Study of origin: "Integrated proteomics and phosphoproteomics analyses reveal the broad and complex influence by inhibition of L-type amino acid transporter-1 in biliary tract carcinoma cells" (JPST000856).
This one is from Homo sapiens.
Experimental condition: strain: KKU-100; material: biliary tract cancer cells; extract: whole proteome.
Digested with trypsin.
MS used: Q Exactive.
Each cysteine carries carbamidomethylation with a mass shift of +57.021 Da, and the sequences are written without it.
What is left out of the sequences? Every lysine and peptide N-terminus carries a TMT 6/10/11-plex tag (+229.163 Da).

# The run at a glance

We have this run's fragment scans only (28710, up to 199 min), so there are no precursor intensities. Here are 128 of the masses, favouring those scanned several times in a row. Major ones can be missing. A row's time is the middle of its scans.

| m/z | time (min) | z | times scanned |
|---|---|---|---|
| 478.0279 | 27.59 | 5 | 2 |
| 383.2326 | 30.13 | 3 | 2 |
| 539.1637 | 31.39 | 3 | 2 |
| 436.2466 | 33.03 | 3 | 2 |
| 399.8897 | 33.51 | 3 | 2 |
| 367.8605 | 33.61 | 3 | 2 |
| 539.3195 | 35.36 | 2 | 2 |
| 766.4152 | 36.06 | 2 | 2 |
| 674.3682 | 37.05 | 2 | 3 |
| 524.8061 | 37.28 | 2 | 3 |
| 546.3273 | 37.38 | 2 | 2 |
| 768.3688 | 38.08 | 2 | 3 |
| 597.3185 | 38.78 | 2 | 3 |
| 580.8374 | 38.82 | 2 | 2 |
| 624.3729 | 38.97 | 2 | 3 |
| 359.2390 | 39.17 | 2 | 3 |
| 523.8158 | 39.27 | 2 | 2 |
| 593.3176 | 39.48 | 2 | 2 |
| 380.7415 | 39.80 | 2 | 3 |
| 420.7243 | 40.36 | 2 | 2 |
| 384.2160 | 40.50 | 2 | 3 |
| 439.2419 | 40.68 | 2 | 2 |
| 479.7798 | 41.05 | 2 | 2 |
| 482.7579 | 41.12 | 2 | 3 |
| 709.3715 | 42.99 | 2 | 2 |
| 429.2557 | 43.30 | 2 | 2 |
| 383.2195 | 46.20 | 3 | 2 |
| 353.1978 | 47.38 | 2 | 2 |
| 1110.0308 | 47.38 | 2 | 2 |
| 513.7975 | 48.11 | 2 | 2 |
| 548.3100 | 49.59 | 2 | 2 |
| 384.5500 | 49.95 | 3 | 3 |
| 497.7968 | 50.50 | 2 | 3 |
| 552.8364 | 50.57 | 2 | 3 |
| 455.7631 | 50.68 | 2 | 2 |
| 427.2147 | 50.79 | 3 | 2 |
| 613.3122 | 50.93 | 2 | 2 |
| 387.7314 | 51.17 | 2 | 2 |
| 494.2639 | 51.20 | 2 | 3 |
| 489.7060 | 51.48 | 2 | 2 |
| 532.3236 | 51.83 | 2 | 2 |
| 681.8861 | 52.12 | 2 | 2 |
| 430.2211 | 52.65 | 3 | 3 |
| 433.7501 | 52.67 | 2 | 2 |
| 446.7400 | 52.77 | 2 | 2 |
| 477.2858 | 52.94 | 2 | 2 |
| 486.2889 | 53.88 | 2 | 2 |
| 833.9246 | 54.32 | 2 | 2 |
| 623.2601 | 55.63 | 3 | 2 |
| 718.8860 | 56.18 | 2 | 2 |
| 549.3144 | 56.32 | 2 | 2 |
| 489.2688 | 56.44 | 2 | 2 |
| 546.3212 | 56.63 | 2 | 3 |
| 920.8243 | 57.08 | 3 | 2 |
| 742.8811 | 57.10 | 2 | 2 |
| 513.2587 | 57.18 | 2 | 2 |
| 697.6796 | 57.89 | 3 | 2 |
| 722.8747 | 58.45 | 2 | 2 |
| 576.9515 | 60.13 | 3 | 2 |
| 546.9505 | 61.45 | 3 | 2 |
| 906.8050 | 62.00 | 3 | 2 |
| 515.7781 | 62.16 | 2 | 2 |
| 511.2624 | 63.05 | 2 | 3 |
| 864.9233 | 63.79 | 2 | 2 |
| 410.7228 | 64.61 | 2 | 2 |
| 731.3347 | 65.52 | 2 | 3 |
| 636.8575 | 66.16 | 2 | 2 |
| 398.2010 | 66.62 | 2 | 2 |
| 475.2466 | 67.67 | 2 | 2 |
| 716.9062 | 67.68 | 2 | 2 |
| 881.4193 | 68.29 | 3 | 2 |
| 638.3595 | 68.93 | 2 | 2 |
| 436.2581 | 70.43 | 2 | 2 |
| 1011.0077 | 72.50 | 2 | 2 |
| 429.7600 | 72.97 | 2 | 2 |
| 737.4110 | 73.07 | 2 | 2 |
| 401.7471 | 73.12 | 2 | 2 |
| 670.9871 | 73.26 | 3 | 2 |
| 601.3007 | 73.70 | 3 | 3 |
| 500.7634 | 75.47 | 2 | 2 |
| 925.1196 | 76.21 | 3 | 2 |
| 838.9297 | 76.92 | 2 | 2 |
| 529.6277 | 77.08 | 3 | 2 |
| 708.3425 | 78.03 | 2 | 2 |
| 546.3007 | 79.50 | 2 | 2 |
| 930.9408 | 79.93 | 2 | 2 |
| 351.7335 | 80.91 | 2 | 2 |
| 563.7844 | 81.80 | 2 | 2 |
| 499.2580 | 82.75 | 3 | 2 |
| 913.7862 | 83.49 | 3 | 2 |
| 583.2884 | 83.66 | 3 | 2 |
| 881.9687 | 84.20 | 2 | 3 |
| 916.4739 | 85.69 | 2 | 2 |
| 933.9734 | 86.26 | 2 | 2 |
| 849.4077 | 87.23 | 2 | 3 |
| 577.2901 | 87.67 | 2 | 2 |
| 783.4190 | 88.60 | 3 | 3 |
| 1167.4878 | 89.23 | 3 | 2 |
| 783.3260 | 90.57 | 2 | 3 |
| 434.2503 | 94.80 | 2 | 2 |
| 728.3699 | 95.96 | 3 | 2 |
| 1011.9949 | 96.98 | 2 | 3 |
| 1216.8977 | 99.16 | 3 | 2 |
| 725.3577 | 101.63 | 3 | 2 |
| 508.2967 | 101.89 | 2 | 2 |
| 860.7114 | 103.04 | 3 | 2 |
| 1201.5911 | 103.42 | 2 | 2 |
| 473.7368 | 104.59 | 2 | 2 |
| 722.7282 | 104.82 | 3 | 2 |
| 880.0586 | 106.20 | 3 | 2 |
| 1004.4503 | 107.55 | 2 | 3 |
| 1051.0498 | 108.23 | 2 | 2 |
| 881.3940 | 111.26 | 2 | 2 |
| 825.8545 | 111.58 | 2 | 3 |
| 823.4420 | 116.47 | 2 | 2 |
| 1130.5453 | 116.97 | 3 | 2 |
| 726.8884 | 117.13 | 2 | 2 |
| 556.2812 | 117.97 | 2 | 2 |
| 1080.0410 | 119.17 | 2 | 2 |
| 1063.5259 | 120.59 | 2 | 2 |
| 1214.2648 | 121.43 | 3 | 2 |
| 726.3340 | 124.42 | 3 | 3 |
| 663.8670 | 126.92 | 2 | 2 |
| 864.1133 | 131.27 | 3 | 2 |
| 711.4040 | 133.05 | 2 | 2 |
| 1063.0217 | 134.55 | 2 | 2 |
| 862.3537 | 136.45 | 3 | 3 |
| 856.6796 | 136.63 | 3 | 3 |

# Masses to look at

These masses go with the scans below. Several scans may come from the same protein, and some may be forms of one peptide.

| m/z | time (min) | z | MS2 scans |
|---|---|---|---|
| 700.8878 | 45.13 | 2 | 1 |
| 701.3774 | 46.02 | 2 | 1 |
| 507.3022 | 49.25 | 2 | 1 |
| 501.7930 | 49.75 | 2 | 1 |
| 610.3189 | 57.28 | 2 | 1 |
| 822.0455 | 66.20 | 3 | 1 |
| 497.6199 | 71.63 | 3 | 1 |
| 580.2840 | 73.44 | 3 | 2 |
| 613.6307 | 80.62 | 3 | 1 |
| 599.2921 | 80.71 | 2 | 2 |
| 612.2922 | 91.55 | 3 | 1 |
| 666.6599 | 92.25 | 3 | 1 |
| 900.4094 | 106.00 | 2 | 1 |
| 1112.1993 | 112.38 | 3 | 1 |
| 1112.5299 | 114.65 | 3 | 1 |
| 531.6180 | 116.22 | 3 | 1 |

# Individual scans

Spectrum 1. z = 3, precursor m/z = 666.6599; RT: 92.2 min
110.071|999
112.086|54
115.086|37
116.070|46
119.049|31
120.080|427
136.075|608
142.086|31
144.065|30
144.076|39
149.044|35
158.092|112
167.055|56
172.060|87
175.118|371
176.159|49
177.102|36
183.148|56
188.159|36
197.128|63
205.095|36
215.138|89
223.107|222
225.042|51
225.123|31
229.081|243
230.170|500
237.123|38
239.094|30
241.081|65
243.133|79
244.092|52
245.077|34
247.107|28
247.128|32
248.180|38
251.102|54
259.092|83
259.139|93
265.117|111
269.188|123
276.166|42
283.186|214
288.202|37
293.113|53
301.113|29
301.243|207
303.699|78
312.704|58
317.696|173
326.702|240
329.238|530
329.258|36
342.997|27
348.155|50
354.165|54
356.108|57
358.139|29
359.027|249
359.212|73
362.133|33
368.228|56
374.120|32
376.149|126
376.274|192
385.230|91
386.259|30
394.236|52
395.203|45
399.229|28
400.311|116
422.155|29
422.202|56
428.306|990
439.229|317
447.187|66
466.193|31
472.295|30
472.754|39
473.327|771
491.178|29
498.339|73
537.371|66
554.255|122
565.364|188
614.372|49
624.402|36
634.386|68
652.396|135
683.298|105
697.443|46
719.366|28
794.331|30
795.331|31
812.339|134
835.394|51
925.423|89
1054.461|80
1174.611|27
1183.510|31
Ion assignments: 110.071 (Imm-H), 428.306 (b2), 136.075 (Imm-Y), 329.238 (b1), 230.170 (intact tag), 175.118 (y1), 439.229 (y3), 326.702 (b4++), 223.107 (SY-CO internal), 283.186 (b3++), 301.243 (a1), 565.364 (b3), 317.696 (b4-H2O++), 652.396 (b4), 812.339 (y6), 554.255 (y4), 400.311 (a2), 158.092 (y1-NH3), 265.117 (YT internal), 683.298 (y5), 259.139 (y2-NH3), 215.138 (EL-CO internal), 925.423 (y7), 259.092 (EE internal), 1054.461 (y8), 243.133 (EL internal), 634.386 (b4-H2O), 537.371 (a3), 241.081 (EE-H2O internal), 356.108 (EEN[Deamidated]-H2O internal), 422.202 (y3-NH3), 251.102 (SY internal), 112.086 (Imm-R-NH3), 293.113 (YE internal), 276.166 (y2), 472.754 (b6++), 237.123 (YT-CO internal), 624.402 (a4), 245.077 (EN[Deamidated] internal), 374.120 (EEN[Deamidated] internal), 1183.510 (y9), 225.123 (EL-H2O internal), 794.331 (y6-H2O), 422.155 (YEE internal), 399.229 (b5-H2O++), 247.107 (YT-H2O internal)
Proposed sequence: VVHSYEELEEN[Deamidated]YTR
P(correct): 99%
Competing matches: -

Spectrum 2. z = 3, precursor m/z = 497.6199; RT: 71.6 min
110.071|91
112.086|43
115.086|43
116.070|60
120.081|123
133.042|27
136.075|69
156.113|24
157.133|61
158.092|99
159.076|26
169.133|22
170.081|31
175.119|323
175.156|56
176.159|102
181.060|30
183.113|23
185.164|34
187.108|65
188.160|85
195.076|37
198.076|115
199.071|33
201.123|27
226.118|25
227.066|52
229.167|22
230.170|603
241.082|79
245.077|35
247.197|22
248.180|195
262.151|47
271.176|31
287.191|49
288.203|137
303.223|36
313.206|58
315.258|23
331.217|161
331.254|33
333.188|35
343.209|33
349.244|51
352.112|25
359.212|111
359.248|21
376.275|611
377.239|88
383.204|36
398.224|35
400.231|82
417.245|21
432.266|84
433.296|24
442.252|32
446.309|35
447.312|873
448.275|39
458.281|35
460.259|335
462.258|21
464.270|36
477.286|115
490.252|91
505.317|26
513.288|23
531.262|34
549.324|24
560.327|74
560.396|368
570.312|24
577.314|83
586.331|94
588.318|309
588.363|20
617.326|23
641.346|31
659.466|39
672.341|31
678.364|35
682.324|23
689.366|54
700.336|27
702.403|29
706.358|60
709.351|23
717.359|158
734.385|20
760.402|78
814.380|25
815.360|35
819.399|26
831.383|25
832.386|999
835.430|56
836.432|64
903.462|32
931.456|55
Ion assignments: 832.386 (b5), 447.312 (y2), 376.275 (y1), 230.170 (intact tag), 560.396 (y3), 460.259 (b2), 588.318 (b3), 331.217 (b1), 717.359 (b4), 432.266 (a2), 560.327 (a3), 931.456 (b6), 689.366 (a4), 227.066 (ED-H2O internal), 659.466 (y4), 303.223 (a1), 245.077 (ED internal), 815.360 (b5-NH3), 903.462 (a6), 442.252 (b2-H2O), 700.336 (b4-NH3), 814.380 (b5-H2O), 570.312 (b3-H2O), 359.248 (y1-NH3)
Proposed sequence: TEQEDVLAK
P(correct): 99%
Competing matches: -

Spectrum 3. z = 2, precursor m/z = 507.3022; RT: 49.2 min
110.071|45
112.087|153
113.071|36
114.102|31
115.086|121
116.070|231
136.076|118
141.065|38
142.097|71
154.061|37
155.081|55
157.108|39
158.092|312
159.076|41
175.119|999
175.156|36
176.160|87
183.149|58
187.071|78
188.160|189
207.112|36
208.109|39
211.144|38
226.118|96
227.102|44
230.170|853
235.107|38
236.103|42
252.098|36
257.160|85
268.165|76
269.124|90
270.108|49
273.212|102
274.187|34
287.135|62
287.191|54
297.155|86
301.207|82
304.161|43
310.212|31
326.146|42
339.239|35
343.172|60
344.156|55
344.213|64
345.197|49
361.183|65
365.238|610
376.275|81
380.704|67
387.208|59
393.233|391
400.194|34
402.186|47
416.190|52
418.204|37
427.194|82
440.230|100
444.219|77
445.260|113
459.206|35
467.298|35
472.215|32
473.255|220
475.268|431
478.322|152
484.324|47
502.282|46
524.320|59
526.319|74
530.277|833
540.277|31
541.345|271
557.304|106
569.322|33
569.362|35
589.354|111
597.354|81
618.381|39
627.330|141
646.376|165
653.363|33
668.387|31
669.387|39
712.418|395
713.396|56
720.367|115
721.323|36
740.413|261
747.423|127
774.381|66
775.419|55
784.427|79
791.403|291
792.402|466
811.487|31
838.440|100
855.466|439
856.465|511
Ion assignments: 175.119 (y1), 230.170 (intact tag), 530.277 (b4), 712.418 (a6), 158.092 (y1-NH3), 541.345 (y5), 740.413 (b6), 473.255 (b3), 112.087 (Imm-R-NH3), 627.330 (b5), 445.260 (a3), 257.160 (y2-NH3), 268.165 (GPL internal), 344.213 (b2), 524.320 (y5-NH3), 287.191 (b1), 484.324 (y4), 502.282 (a4), 157.108 (y1-H2O), 467.298 (y4-NH3), 274.187 (y2), 653.363 (y6-NH3), 310.212 (PLV internal)
Proposed sequence: GGEGPLVR
P(correct): 99%
Competing matches: -

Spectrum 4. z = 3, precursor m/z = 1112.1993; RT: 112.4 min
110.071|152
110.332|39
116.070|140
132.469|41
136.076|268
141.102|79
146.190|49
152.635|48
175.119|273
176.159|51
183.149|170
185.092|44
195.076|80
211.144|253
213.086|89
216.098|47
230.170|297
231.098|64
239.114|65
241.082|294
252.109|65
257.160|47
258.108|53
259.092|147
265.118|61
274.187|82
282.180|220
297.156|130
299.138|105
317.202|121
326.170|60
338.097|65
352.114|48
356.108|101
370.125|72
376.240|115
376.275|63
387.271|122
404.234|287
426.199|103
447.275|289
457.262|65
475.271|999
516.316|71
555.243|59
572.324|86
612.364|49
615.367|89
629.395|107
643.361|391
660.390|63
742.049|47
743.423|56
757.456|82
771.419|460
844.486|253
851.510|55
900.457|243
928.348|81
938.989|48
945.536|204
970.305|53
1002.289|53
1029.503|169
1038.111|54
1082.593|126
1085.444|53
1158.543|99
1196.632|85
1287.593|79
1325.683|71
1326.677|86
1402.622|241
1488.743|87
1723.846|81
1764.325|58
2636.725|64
Ion assignments: 475.271 (b3), 771.419 (b6), 643.361 (b5), 230.170 (intact tag), 241.082 (EE-H2O internal), 447.275 (a3), 404.234 (b2), 175.119 (y1), 136.076 (Imm-Y), 211.144 (PL internal), 844.486 (y7), 900.457 (b7), 1402.622 (b11), 282.180 (PLA internal), 945.536 (y8), 183.149 (PL-CO internal), 1029.503 (b8), 110.071 (Imm-H), 259.092 (EE internal), 297.156 (PAQ internal), 1082.593 (y9), 387.271 (y3), 317.202 (b1), 376.240 (a2), 629.395 (y5), 426.199 (PAQE internal), 1158.543 (b9), 213.086 (DP internal), 615.367 (a5), 1488.743 (y12), 572.324 (b4), 1326.677 (y11 isotope), 1196.632 (y10), 757.456 (y6), 274.187 (y2), 1287.593 (b10), 516.316 (y4), 1325.683 (y11), 457.262 (b3-H2O), 252.109 (NH internal), 239.114 (HT internal), 231.098 (EE-CO internal), 326.170 (DPL internal), 555.243 (PAQEE internal), 743.423 (a6), 258.108 (QE internal), 216.098 (SQ internal), 257.160 (y2-NH3), 185.092 (DP-CO internal)
Proposed sequence: SSAPAQEEEEDPLAYYENHTSQIEIVR
P(correct): 99%
Competing matches: -

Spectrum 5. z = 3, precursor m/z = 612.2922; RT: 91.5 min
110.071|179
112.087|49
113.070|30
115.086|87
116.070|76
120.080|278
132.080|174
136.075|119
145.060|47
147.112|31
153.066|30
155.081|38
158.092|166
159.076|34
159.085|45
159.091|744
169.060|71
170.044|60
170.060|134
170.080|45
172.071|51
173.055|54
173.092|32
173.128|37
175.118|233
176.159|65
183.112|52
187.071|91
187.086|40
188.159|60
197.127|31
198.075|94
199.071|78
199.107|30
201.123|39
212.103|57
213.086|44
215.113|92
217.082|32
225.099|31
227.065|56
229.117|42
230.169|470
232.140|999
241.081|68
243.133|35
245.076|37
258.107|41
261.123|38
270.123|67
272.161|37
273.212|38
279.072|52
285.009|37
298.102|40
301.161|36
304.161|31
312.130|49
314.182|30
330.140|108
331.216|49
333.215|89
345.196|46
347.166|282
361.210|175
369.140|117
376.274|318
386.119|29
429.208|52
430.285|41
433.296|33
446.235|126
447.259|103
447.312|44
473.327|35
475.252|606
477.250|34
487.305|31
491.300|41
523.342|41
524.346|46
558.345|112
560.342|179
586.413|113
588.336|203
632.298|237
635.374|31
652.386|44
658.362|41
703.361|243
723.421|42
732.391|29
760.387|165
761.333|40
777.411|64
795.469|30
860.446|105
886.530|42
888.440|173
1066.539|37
Ion assignments: 232.140 (y2), 159.091 (Imm-W), 475.252 (b2), 230.169 (intact tag), 347.166 (y3), 703.361 (b4), 632.298 (y6), 175.118 (y1), 588.336 (b3), 560.342 (a3), 361.210 (b1), 888.440 (b6), 158.092 (y1-NH3), 760.387 (b5), 446.235 (y4), 330.140 (y3-NH3), 860.446 (a6), 447.259 (a2), 215.113 (y2-NH3), 187.071 (EG internal), 333.215 (a1), 169.060 (EG-H2O internal), 173.055 (N[Deamidated]G internal), 429.208 (y4-NH3), 112.087 (Imm-R-NH3), 145.060 (N[Deamidated]G-CO internal), 229.117 (IN[Deamidated] internal), 761.333 (y7), 201.123 (IN[Deamidated]-CO internal), 159.076 (EG-CO internal), 732.391 (a5)
Proposed sequence: MNIN[Deamidated]GQWEGEVN[Deamidated]GR
P(correct): 99%
Competing matches: -

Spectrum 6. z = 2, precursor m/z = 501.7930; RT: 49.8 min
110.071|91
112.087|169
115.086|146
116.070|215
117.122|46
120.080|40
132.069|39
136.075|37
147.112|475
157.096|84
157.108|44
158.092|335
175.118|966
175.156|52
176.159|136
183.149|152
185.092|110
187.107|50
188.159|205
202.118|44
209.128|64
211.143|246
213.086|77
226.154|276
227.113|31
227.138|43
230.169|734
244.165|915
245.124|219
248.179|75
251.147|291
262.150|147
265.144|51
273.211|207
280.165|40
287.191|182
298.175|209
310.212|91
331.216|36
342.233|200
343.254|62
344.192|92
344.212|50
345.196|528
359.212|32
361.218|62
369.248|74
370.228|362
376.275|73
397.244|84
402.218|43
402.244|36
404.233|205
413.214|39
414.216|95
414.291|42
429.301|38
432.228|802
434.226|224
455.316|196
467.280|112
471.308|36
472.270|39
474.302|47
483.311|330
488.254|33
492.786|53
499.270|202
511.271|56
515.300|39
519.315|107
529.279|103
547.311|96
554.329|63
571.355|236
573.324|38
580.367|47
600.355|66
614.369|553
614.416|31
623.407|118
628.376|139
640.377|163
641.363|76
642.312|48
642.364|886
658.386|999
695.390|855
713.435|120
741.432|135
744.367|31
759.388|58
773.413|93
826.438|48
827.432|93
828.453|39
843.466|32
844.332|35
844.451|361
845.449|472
Ion assignments: 658.386 (y6), 175.118 (y1), 642.364 (b4), 432.228 (b2), 230.169 (intact tag), 614.369 (a4), 345.196 (b1), 158.092 (y1-NH3), 571.355 (y5), 245.124 (y2-NH3), 298.175 (SPL internal), 404.233 (a2), 112.087 (Imm-R-NH3), 640.377 (y6-H2O), 262.150 (y2), 741.432 (b5), 713.435 (a5), 529.279 (b3), 414.216 (b2-H2O), 344.192 (y3-NH3), 310.212 (PLV internal), 397.244 (SPLV internal), 641.363 (y6-NH3), 554.329 (y5-NH3), 361.218 (y3), 511.271 (b3-H2O), 492.786 (precursor-H2O++), 474.302 (y4), 157.108 (y1-H2O), 280.165 (SPL-H2O internal)
Proposed sequence: N[Deamidated]SPLVSR
P(correct): 99%
Competing matches: -

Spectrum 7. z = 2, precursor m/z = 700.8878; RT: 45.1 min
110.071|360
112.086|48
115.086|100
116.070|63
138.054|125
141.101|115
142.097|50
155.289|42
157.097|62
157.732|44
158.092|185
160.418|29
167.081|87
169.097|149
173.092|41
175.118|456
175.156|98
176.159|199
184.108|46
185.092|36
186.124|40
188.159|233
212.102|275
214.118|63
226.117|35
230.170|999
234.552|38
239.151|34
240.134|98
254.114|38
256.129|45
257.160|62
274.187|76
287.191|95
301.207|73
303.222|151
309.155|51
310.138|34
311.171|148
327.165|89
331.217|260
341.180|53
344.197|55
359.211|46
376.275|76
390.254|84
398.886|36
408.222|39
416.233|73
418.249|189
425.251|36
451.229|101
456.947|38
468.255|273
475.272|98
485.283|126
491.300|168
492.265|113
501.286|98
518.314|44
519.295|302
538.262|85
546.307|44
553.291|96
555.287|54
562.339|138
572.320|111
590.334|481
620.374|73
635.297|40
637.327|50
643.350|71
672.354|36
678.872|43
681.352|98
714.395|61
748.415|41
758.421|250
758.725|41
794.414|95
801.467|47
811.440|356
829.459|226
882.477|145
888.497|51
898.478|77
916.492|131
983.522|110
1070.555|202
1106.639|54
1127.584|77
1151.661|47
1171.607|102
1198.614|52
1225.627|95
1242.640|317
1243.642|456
Ion assignments: 230.170 (intact tag), 590.334 (b4), 175.118 (y1), 811.440 (y8), 519.295 (b3), 212.102 (PN internal), 468.255 (y4-NH3), 331.217 (b1), 758.421 (b6), 829.459 (b7), 1070.555 (y11), 418.249 (b2), 158.092 (y1-NH3), 491.300 (a3), 303.222 (a1), 169.097 (AP internal), 311.171 (PNV internal), 882.477 (y9), 562.339 (a4), 916.492 (b8), 485.283 (y4), 141.101 (AP-CO internal), 492.265 (y10++), 983.522 (y10), 240.134 (APA internal), 501.286 (b3-H2O), 794.414 (y8-NH3), 327.165 (PAAS internal), 167.081 (SP-H2O internal), 538.262 (PAASPN internal), 390.254 (a2), 898.478 (b8-H2O), 1127.584 (b10), 274.187 (y2), 643.350 (y6), 214.118 (NV internal), 257.160 (y2-NH3), 157.097 (SP-CO internal), 555.287 (y5-NH3), 341.180 (TAPA internal), 888.497 (a8), 112.086 (Imm-R-NH3), 801.467 (a7), 184.108 (PN-CO internal), 256.129 (ASP internal), 173.092 (TA internal), 186.124 (NV-CO internal), 185.092 (SP internal)
Proposed sequence: TSTAPAASPNVR
P(correct): 99%
Competing matches: -

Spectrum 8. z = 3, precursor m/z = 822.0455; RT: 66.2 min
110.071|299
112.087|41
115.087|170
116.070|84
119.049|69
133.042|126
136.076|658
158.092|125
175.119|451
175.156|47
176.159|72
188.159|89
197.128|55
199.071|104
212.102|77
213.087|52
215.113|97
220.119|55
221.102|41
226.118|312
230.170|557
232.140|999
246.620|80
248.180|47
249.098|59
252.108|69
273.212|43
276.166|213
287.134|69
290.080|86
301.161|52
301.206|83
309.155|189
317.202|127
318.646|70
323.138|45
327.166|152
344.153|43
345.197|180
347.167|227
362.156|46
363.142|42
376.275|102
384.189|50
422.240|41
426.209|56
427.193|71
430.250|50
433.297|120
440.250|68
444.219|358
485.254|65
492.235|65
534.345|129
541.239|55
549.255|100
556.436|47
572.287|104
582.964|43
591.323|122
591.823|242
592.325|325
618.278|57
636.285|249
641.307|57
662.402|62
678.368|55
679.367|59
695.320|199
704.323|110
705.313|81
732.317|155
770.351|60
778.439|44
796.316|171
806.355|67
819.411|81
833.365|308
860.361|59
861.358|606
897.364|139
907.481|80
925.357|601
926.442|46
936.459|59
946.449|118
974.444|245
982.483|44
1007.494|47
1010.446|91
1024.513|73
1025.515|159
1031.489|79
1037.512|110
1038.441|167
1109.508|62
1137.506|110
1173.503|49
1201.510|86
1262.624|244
Ion assignments: 232.140 (y2), 136.076 (Imm-Y), 861.358 (b6-CH4SO), 925.357 (b6), 230.170 (intact tag), 175.119 (y1), 444.219 (y4), 226.118 (PQ internal), 110.071 (Imm-H), 636.285 (b4), 974.444 (b7-CH4SO), 1262.624 (y11), 347.167 (y3), 695.320 (y6), 309.155 (PQT-H2O internal), 345.197 (b1), 796.316 (b5), 1038.441 (b7), 732.317 (b5-CH4SO), 327.166 (PQT internal), 897.364 (a6), 317.202 (a1), 133.042 (Imm-C(cam)), 158.092 (y1-NH3), 1137.506 (b8-CH4SO), 1037.512 (y9), 572.287 (b4-CH4SO), 549.255 (b3), 215.113 (y2-NH3), 1010.446 (a7), 290.080 (CE internal), 1201.510 (b8), 212.102 (NP internal), 427.193 (y4-NH3), 252.108 (HN internal), 440.250 (PQTI internal), 806.355 (y7-NH3), 492.235 (b2), 485.254 (b3-CH4SO), 936.459 (y8), 618.278 (b4-H2O), 426.209 (y4-H2O), 541.239 (y5-NH3), 213.087 (PN[Deamidated] internal), 1173.503 (a8), 112.087 (Imm-R-NH3)
Proposed sequence: DM[Oxidation]GSCEIYPQTIQHNPN[Deamidated]GR via the M+1 peak
P(correct): 90%
Competing matches: -

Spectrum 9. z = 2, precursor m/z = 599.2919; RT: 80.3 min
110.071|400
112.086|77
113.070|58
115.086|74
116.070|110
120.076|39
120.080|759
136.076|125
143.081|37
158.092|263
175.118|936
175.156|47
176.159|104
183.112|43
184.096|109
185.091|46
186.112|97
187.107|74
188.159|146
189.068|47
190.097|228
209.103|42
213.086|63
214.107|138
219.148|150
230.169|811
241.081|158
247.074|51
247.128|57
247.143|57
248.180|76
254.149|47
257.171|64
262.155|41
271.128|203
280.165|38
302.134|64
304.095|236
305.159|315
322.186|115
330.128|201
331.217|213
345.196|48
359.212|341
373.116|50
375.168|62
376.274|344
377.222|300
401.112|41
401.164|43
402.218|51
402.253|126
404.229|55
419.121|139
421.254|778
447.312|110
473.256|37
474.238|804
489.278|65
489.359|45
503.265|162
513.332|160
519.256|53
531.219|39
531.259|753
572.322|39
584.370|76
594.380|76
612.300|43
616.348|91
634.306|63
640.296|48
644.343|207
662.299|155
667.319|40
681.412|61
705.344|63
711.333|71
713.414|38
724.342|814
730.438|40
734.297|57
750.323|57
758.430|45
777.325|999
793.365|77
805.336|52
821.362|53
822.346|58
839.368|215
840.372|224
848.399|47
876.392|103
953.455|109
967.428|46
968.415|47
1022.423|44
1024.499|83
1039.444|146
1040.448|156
Ion assignments: 777.325 (b5), 175.118 (y1), 724.342 (y6), 230.169 (intact tag), 474.238 (b2), 421.254 (y3), 120.080 (Imm-F), 531.259 (b3), 359.212 (b1), 305.159 (y2-NH3), 158.092 (y1-NH3), 304.095 (N[Deamidated]GM internal), 840.372 (y7 isotope), 839.368 (y7), 331.217 (a1), 503.265 (a3), 662.299 (b4), 219.148 (VF-CO internal), 419.121 (N[Deamidated]GMD internal), 322.186 (y2), 876.392 (b6), 112.086 (Imm-R-NH3), 634.306 (a4), 822.346 (y7-NH3), 247.143 (VF internal), 404.229 (y3-NH3), 821.362 (y7-H2O), 519.256 (y4-NH3), 247.074 (MD internal), 189.068 (GM internal), 848.399 (a6), 667.319 (y5)
Proposed sequence: EN[Deamidated]GMDVFR
P(correct): 99%
Competing matches: -

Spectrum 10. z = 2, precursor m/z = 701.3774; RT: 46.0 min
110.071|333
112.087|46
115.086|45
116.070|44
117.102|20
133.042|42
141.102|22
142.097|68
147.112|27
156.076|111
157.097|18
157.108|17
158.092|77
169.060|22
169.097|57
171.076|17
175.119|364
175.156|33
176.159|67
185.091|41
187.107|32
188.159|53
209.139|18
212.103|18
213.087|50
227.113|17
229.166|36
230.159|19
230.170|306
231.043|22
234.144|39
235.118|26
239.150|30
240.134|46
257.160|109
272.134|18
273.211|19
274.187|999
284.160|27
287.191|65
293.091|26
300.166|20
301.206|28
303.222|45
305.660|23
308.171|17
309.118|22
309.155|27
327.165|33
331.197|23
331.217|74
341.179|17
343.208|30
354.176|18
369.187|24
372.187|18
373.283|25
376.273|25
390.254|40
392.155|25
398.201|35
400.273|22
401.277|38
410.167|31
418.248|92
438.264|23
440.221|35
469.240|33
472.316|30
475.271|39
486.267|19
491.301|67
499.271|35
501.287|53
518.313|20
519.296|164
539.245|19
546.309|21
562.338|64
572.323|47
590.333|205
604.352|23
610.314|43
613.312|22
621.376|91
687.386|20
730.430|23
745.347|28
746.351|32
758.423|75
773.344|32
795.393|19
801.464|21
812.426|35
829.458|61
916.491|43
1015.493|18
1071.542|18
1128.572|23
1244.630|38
Compared with scan 7, this peptide measures about 0.98 Da heavier. The peaks in common include scan 7's b2, b3, b4, b6, b7, b8, y1 and y2. Moved by the same mass: scan 7's b10 to 1128.572, y4 to 486.267, y8 to 812.426, y11 to 1071.542.
Ion assignments: 274.187 (y2), 175.119 (y1), 230.170 (intact tag), 590.333 (b4), 519.296 (b3), 257.160 (y2-NH3), 418.248 (b2), 158.092 (y1-NH3), 758.423 (b6), 331.217 (b1), 491.301 (a3), 562.338 (a4), 829.458 (b7), 169.097 (AP internal), 501.287 (b3-H2O), 213.087 (PN[Deamidated] internal), 572.323 (b4-H2O), 112.087 (Imm-R-NH3), 240.134 (APA internal), 303.222 (a1), 916.491 (b8), 185.091 (SP internal), 390.254 (a2), 398.201 (y8-NH3++), 812.426 (y8), 327.165 (PAAS internal), 469.240 (y4-NH3), 1128.572 (b10), 730.430 (a6), 141.102 (AP-CO internal), 801.464 (a7), 687.386 (b5), 486.267 (y4), 795.393 (y8-NH3), 539.245 (PAASPN[Deamidated] internal), 1071.542 (y11), 157.097 (SP-CO internal), 372.187 (y3-NH3), 341.179 (TAPA internal), 157.108 (y1-H2O)
Proposed sequence: TSTAPAASPN[Deamidated]VR
P(correct): 99%
Competing matches: -

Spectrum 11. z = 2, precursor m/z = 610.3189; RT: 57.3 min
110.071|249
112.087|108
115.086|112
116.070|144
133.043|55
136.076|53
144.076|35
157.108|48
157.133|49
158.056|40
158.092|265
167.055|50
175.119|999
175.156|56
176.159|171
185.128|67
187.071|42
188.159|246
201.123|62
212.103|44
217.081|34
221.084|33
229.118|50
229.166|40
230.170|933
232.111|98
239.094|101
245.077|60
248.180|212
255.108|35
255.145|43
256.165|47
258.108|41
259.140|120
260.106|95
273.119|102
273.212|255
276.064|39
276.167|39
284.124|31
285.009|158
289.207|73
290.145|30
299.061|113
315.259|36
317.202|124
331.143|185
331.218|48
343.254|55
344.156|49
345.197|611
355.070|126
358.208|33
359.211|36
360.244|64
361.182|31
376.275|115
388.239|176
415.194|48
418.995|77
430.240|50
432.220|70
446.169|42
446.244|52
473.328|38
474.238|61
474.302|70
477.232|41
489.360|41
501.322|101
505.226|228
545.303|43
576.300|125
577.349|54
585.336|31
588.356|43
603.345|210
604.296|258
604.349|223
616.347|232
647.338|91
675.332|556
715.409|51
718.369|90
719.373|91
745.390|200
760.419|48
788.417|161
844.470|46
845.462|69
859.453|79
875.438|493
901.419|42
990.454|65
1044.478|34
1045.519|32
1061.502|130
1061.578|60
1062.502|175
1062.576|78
Ion assignments: 175.119 (y1), 230.170 (intact tag), 345.197 (b1), 675.332 (b4), 875.438 (y8), 158.092 (y1-NH3), 604.296 (b3), 505.226 (b2), 331.143 (CVA internal), 788.417 (b5), 576.300 (a3), 317.202 (a1), 112.087 (Imm-R-NH3), 273.119 (y2-NH3), 647.338 (a4), 859.453 (b6), 432.220 (y4), 133.043 (Imm-C(cam)), 715.409 (y7), 344.156 (y3-NH3), 157.108 (y1-H2O), 760.419 (a5), 415.194 (y4-NH3), 256.165 (AIA internal), 545.303 (y5), 258.108 (AAD internal), 477.232 (a2), 358.208 (y7++), 1045.519 (b8), 361.182 (y3), 290.145 (y2)
Proposed sequence: N[Deamidated]CVAIAADR
P(correct): 99%
Competing matches: -

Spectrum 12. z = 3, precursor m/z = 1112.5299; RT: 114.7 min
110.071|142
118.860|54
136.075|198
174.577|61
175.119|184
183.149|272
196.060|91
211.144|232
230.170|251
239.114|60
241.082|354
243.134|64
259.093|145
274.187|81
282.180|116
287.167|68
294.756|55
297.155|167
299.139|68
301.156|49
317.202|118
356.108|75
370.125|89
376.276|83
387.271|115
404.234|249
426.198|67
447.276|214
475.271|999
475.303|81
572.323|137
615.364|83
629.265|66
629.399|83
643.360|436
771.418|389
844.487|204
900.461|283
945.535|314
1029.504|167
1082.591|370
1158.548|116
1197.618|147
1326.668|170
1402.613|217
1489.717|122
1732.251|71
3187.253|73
Compared with scan 4, the neutral mass is about 0.99 Da heavier. The peaks in common include that scan's b11, y1, y2, y3, y5, y7, y8 and y9. Shifted by that mass: scan 4's y10 to 1197.618, y11 to 1326.668, y12 to 1489.717.
Ion assignments: 475.271 (b3), 643.360 (b5), 771.418 (b6), 1082.591 (y9), 241.082 (EE-H2O internal), 945.535 (y8), 900.461 (b7), 183.149 (PL-CO internal), 230.170 (intact tag), 404.234 (b2), 211.144 (PL internal), 1402.613 (b11), 447.276 (a3), 844.487 (y7), 136.075 (Imm-Y), 175.119 (y1), 1326.668 (y11), 1029.504 (b8), 297.155 (PAQ internal), 1197.618 (y10), 259.093 (EE internal), 110.071 (Imm-H), 572.323 (b4), 1489.717 (y12), 317.202 (b1), 1158.548 (b9), 282.180 (PLA internal), 387.271 (y3), 615.364 (a5), 629.399 (y5), 274.187 (y2), 426.198 (PAQE internal), 243.134 (IE internal), 239.114 (HT internal)
Proposed sequence: SSAPAQEEEEDPLAYYEN[Deamidated]HTSQIEIVR
P(correct): 99%
Competing matches: -

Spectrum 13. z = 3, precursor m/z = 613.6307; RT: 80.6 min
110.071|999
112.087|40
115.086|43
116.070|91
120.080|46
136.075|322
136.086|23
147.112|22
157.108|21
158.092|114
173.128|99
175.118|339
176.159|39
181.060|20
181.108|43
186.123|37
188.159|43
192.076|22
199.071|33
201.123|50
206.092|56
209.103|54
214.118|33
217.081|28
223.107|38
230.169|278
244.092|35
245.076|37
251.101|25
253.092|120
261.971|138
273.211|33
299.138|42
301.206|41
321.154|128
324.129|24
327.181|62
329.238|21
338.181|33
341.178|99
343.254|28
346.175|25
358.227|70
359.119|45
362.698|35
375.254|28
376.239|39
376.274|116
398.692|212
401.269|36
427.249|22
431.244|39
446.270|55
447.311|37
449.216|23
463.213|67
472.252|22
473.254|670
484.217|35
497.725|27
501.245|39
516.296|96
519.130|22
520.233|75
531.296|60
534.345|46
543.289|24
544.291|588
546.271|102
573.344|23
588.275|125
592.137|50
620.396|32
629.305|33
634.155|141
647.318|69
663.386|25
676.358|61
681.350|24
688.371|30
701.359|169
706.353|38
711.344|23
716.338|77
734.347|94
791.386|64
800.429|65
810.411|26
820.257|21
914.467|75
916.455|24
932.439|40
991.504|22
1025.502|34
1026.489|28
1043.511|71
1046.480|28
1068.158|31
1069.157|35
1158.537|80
Ion assignments: 110.071 (Imm-H), 473.254 (b3), 544.291 (b4), 175.118 (y1), 136.075 (Imm-Y), 230.169 (intact tag), 398.692 (b6++), 701.359 (y5), 321.154 (y2-NH3), 588.275 (y4), 253.092 (HD internal), 158.092 (y1-NH3), 341.178 (b5++), 173.128 (LS-CO internal), 516.296 (a4), 1158.537 (y9), 914.467 (y7), 520.233 (b8++), 1043.511 (y8), 358.227 (b2), 463.213 (b7++), 800.429 (y6), 209.103 (AH internal), 201.123 (LS internal), 359.119 (DEN internal), 181.108 (AH-CO internal), 301.206 (b1), 112.087 (Imm-R-NH3), 501.245 (y3), 223.107 (SY-CO internal), 245.076 (DE internal), 186.123 (NV-CO internal), 244.092 (EN internal), 484.217 (y3-NH3), 1025.502 (y8-H2O), 338.181 (y2), 273.211 (a1), 214.118 (NV internal), 217.081 (DE-CO internal), 1026.489 (y8-NH3), 251.101 (SY internal), 681.350 (b5), 324.129 (N[Deamidated]AH internal), 157.108 (y1-H2O)
Proposed sequence: AGN[Deamidated]AHDENVLSYYR
P(correct): 90%
Competing matches: -

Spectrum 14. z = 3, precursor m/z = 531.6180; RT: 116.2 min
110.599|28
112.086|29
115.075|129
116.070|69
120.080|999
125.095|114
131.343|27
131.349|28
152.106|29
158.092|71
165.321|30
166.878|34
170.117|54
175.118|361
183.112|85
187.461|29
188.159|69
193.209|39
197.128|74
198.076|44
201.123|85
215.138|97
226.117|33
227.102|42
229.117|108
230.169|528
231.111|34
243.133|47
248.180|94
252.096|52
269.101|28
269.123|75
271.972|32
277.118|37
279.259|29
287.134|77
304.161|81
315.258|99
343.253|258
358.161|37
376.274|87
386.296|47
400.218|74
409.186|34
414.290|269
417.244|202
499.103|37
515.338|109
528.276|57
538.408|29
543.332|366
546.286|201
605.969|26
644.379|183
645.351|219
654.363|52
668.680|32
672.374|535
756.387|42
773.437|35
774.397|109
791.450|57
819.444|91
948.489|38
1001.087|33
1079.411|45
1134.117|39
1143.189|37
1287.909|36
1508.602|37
Ion assignments: 120.080 (Imm-F), 672.374 (b4), 230.169 (intact tag), 543.332 (b3), 175.118 (y1), 414.290 (b2), 343.253 (b1), 645.351 (y5), 417.244 (y3), 546.286 (y4), 644.379 (a4), 774.397 (y6), 515.338 (a3), 229.117 (EV internal), 315.258 (a1), 215.138 (EL-CO internal), 819.444 (b5), 201.123 (EV-CO internal), 304.161 (y2), 287.134 (y2-NH3), 400.218 (y3-NH3), 158.092 (y1-NH3), 791.450 (a5), 528.276 (y4-H2O), 654.363 (b4-H2O), 243.133 (EL internal), 386.296 (a2), 756.387 (y6-H2O), 948.489 (b6), 277.118 (EF internal), 358.161 (EVE internal), 112.086 (Imm-R-NH3)
Proposed sequence: IAEEFEVELER
P(correct): 99%
Competing matches: -

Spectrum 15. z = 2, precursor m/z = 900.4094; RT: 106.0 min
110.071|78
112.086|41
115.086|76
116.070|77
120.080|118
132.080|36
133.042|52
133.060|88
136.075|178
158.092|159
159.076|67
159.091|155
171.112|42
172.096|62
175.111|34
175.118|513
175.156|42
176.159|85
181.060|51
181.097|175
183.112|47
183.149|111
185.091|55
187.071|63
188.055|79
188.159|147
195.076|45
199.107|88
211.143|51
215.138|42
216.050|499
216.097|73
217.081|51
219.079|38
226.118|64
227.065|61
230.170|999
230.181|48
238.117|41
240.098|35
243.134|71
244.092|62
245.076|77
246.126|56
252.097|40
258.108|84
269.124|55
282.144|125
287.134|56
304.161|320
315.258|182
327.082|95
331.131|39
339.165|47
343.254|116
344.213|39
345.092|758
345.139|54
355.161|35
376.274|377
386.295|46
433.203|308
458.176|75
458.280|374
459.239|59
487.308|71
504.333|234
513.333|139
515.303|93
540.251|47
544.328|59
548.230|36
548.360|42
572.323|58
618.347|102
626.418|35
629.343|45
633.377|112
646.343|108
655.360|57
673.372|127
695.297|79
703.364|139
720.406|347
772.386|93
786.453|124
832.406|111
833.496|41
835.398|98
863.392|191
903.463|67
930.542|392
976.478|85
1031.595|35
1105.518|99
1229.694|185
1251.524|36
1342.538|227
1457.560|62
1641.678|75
Ion assignments: 230.170 (intact tag), 175.118 (y1), 458.280 (b2), 304.161 (y2), 433.203 (y3), 1342.538 (y11), 863.392 (b6), 315.258 (a1), 158.092 (y1-NH3), 703.364 (b5), 120.080 (Imm-F), 343.254 (b1), 646.343 (b4), 618.347 (a4), 1105.518 (b8), 835.398 (a6), 515.303 (b3), 976.478 (b7), 695.297 (y5), 487.308 (a3), 1457.560 (y12), 287.134 (y2-NH3), 133.042 (Imm-C(cam)), 112.086 (Imm-R-NH3), 548.230 (y4)
Proposed sequence: LDGMGCLEFDEER
P(correct): 99%
Competing matches: -

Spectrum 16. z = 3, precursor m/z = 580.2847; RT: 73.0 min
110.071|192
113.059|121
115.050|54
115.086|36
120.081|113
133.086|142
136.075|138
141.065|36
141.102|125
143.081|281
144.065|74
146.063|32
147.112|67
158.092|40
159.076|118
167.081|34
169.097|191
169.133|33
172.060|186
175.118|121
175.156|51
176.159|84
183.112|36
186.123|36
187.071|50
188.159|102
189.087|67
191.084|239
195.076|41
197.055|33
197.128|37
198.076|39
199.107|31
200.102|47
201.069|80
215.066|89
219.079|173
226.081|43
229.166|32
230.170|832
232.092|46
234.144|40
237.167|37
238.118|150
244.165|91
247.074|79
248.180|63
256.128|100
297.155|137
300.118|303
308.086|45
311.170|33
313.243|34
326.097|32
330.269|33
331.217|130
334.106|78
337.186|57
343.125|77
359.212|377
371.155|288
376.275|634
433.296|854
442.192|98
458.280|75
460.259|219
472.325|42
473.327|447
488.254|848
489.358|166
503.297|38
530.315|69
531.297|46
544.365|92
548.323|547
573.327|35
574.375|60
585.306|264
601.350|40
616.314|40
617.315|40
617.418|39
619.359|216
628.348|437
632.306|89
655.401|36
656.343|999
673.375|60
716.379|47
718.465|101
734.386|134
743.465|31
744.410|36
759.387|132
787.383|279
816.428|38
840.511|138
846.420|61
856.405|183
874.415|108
Ion assignments: 656.343 (b4), 433.296 (y2), 488.254 (b2), 230.170 (intact tag), 376.275 (y1), 548.323 (y3), 628.348 (a4), 359.212 (b1), 787.383 (b5), 585.306 (b3), 191.084 (MS-CO internal), 460.259 (a2), 619.359 (y4), 169.097 (PA internal), 856.405 (b6-H2O), 219.079 (MS internal), 734.386 (y5), 759.387 (a5), 331.217 (a1), 141.102 (PA-CO internal), 159.076 (DA-CO internal), 874.415 (b6), 201.069 (MS-H2O internal), 247.074 (MD internal), 334.106 (SMD internal), 530.315 (y3-H2O), 846.420 (a6), 187.071 (DA internal), 716.379 (y5-H2O), 531.297 (y3-NH3), 601.350 (y4-H2O)
Proposed sequence: EEPAMSMDAN[Deamidated]GK
P(correct): 99%
Competing matches: -

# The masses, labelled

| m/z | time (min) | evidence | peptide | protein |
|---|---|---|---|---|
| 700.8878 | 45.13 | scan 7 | TSTAPAASPNVR | PC |
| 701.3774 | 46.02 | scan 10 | TSTAPAASPN[Deamidated]VR | PC |
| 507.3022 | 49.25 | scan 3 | GGEGPLVR | ITPR3 |
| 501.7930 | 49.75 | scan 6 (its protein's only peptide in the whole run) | N[Deamidated]SPLVSR | MDH2 (rests on one peptide) |
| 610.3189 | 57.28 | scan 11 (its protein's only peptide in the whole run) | N[Deamidated]CVAIAADR | PSMB3 (rests on one peptide) |
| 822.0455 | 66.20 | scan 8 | DM[Oxidation]GSCEIYPQTIQHNPN[Deamidated]GR via the M+1 peak | COPB2 |
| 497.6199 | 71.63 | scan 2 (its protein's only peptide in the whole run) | TEQEDVLAK | PDE4D (rests on one peptide) |
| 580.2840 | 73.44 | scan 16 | EEPAMSMDAN[Deamidated]GK | COPB2 |
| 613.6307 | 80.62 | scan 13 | AGN[Deamidated]AHDENVLSYYR | ITPR3 |
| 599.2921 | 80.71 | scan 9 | EN[Deamidated]GMDVFR | PC |
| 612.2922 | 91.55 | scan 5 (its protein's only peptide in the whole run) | MNIN[Deamidated]GQWEGEVN[Deamidated]GR | CRKL (rests on one peptide) |
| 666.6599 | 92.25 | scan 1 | VVHSYEELEEN[Deamidated]YTR | PC |
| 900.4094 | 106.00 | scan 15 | LDGMGCLEFDEER | CBFB |
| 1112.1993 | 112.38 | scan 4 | SSAPAQEEEEDPLAYYENHTSQIEIVR | ITPR3 |
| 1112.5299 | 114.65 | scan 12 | SSAPAQEEEEDPLAYYEN[Deamidated]HTSQIEIVR | ITPR3 |
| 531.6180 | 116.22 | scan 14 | IAEEFEVELER | PC |

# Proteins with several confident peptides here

- Scans 1, 7, 9, 10 and 14: 4 peptides of Pyruvate carboxylase, mitochondrial (PC, P11498). These scans cover residues 19-30, 206-219, 668-675 and 1044-1054 of its 1178 residues.
- Scans 3, 4, 12 and 13: 3 peptides of Inositol 1,4,5-trisphosphate-gated calcium channel ITPR3 (ITPR3, Q14573). These scans cover residues 530-537, 717-730 and 2102-2128 of its 2671 residues.
- Scans 8 and 16: 2 peptides of Coatomer subunit beta' (COPB2, P35606). These scans cover residues 302-313 and 347-365 of its 906 residues.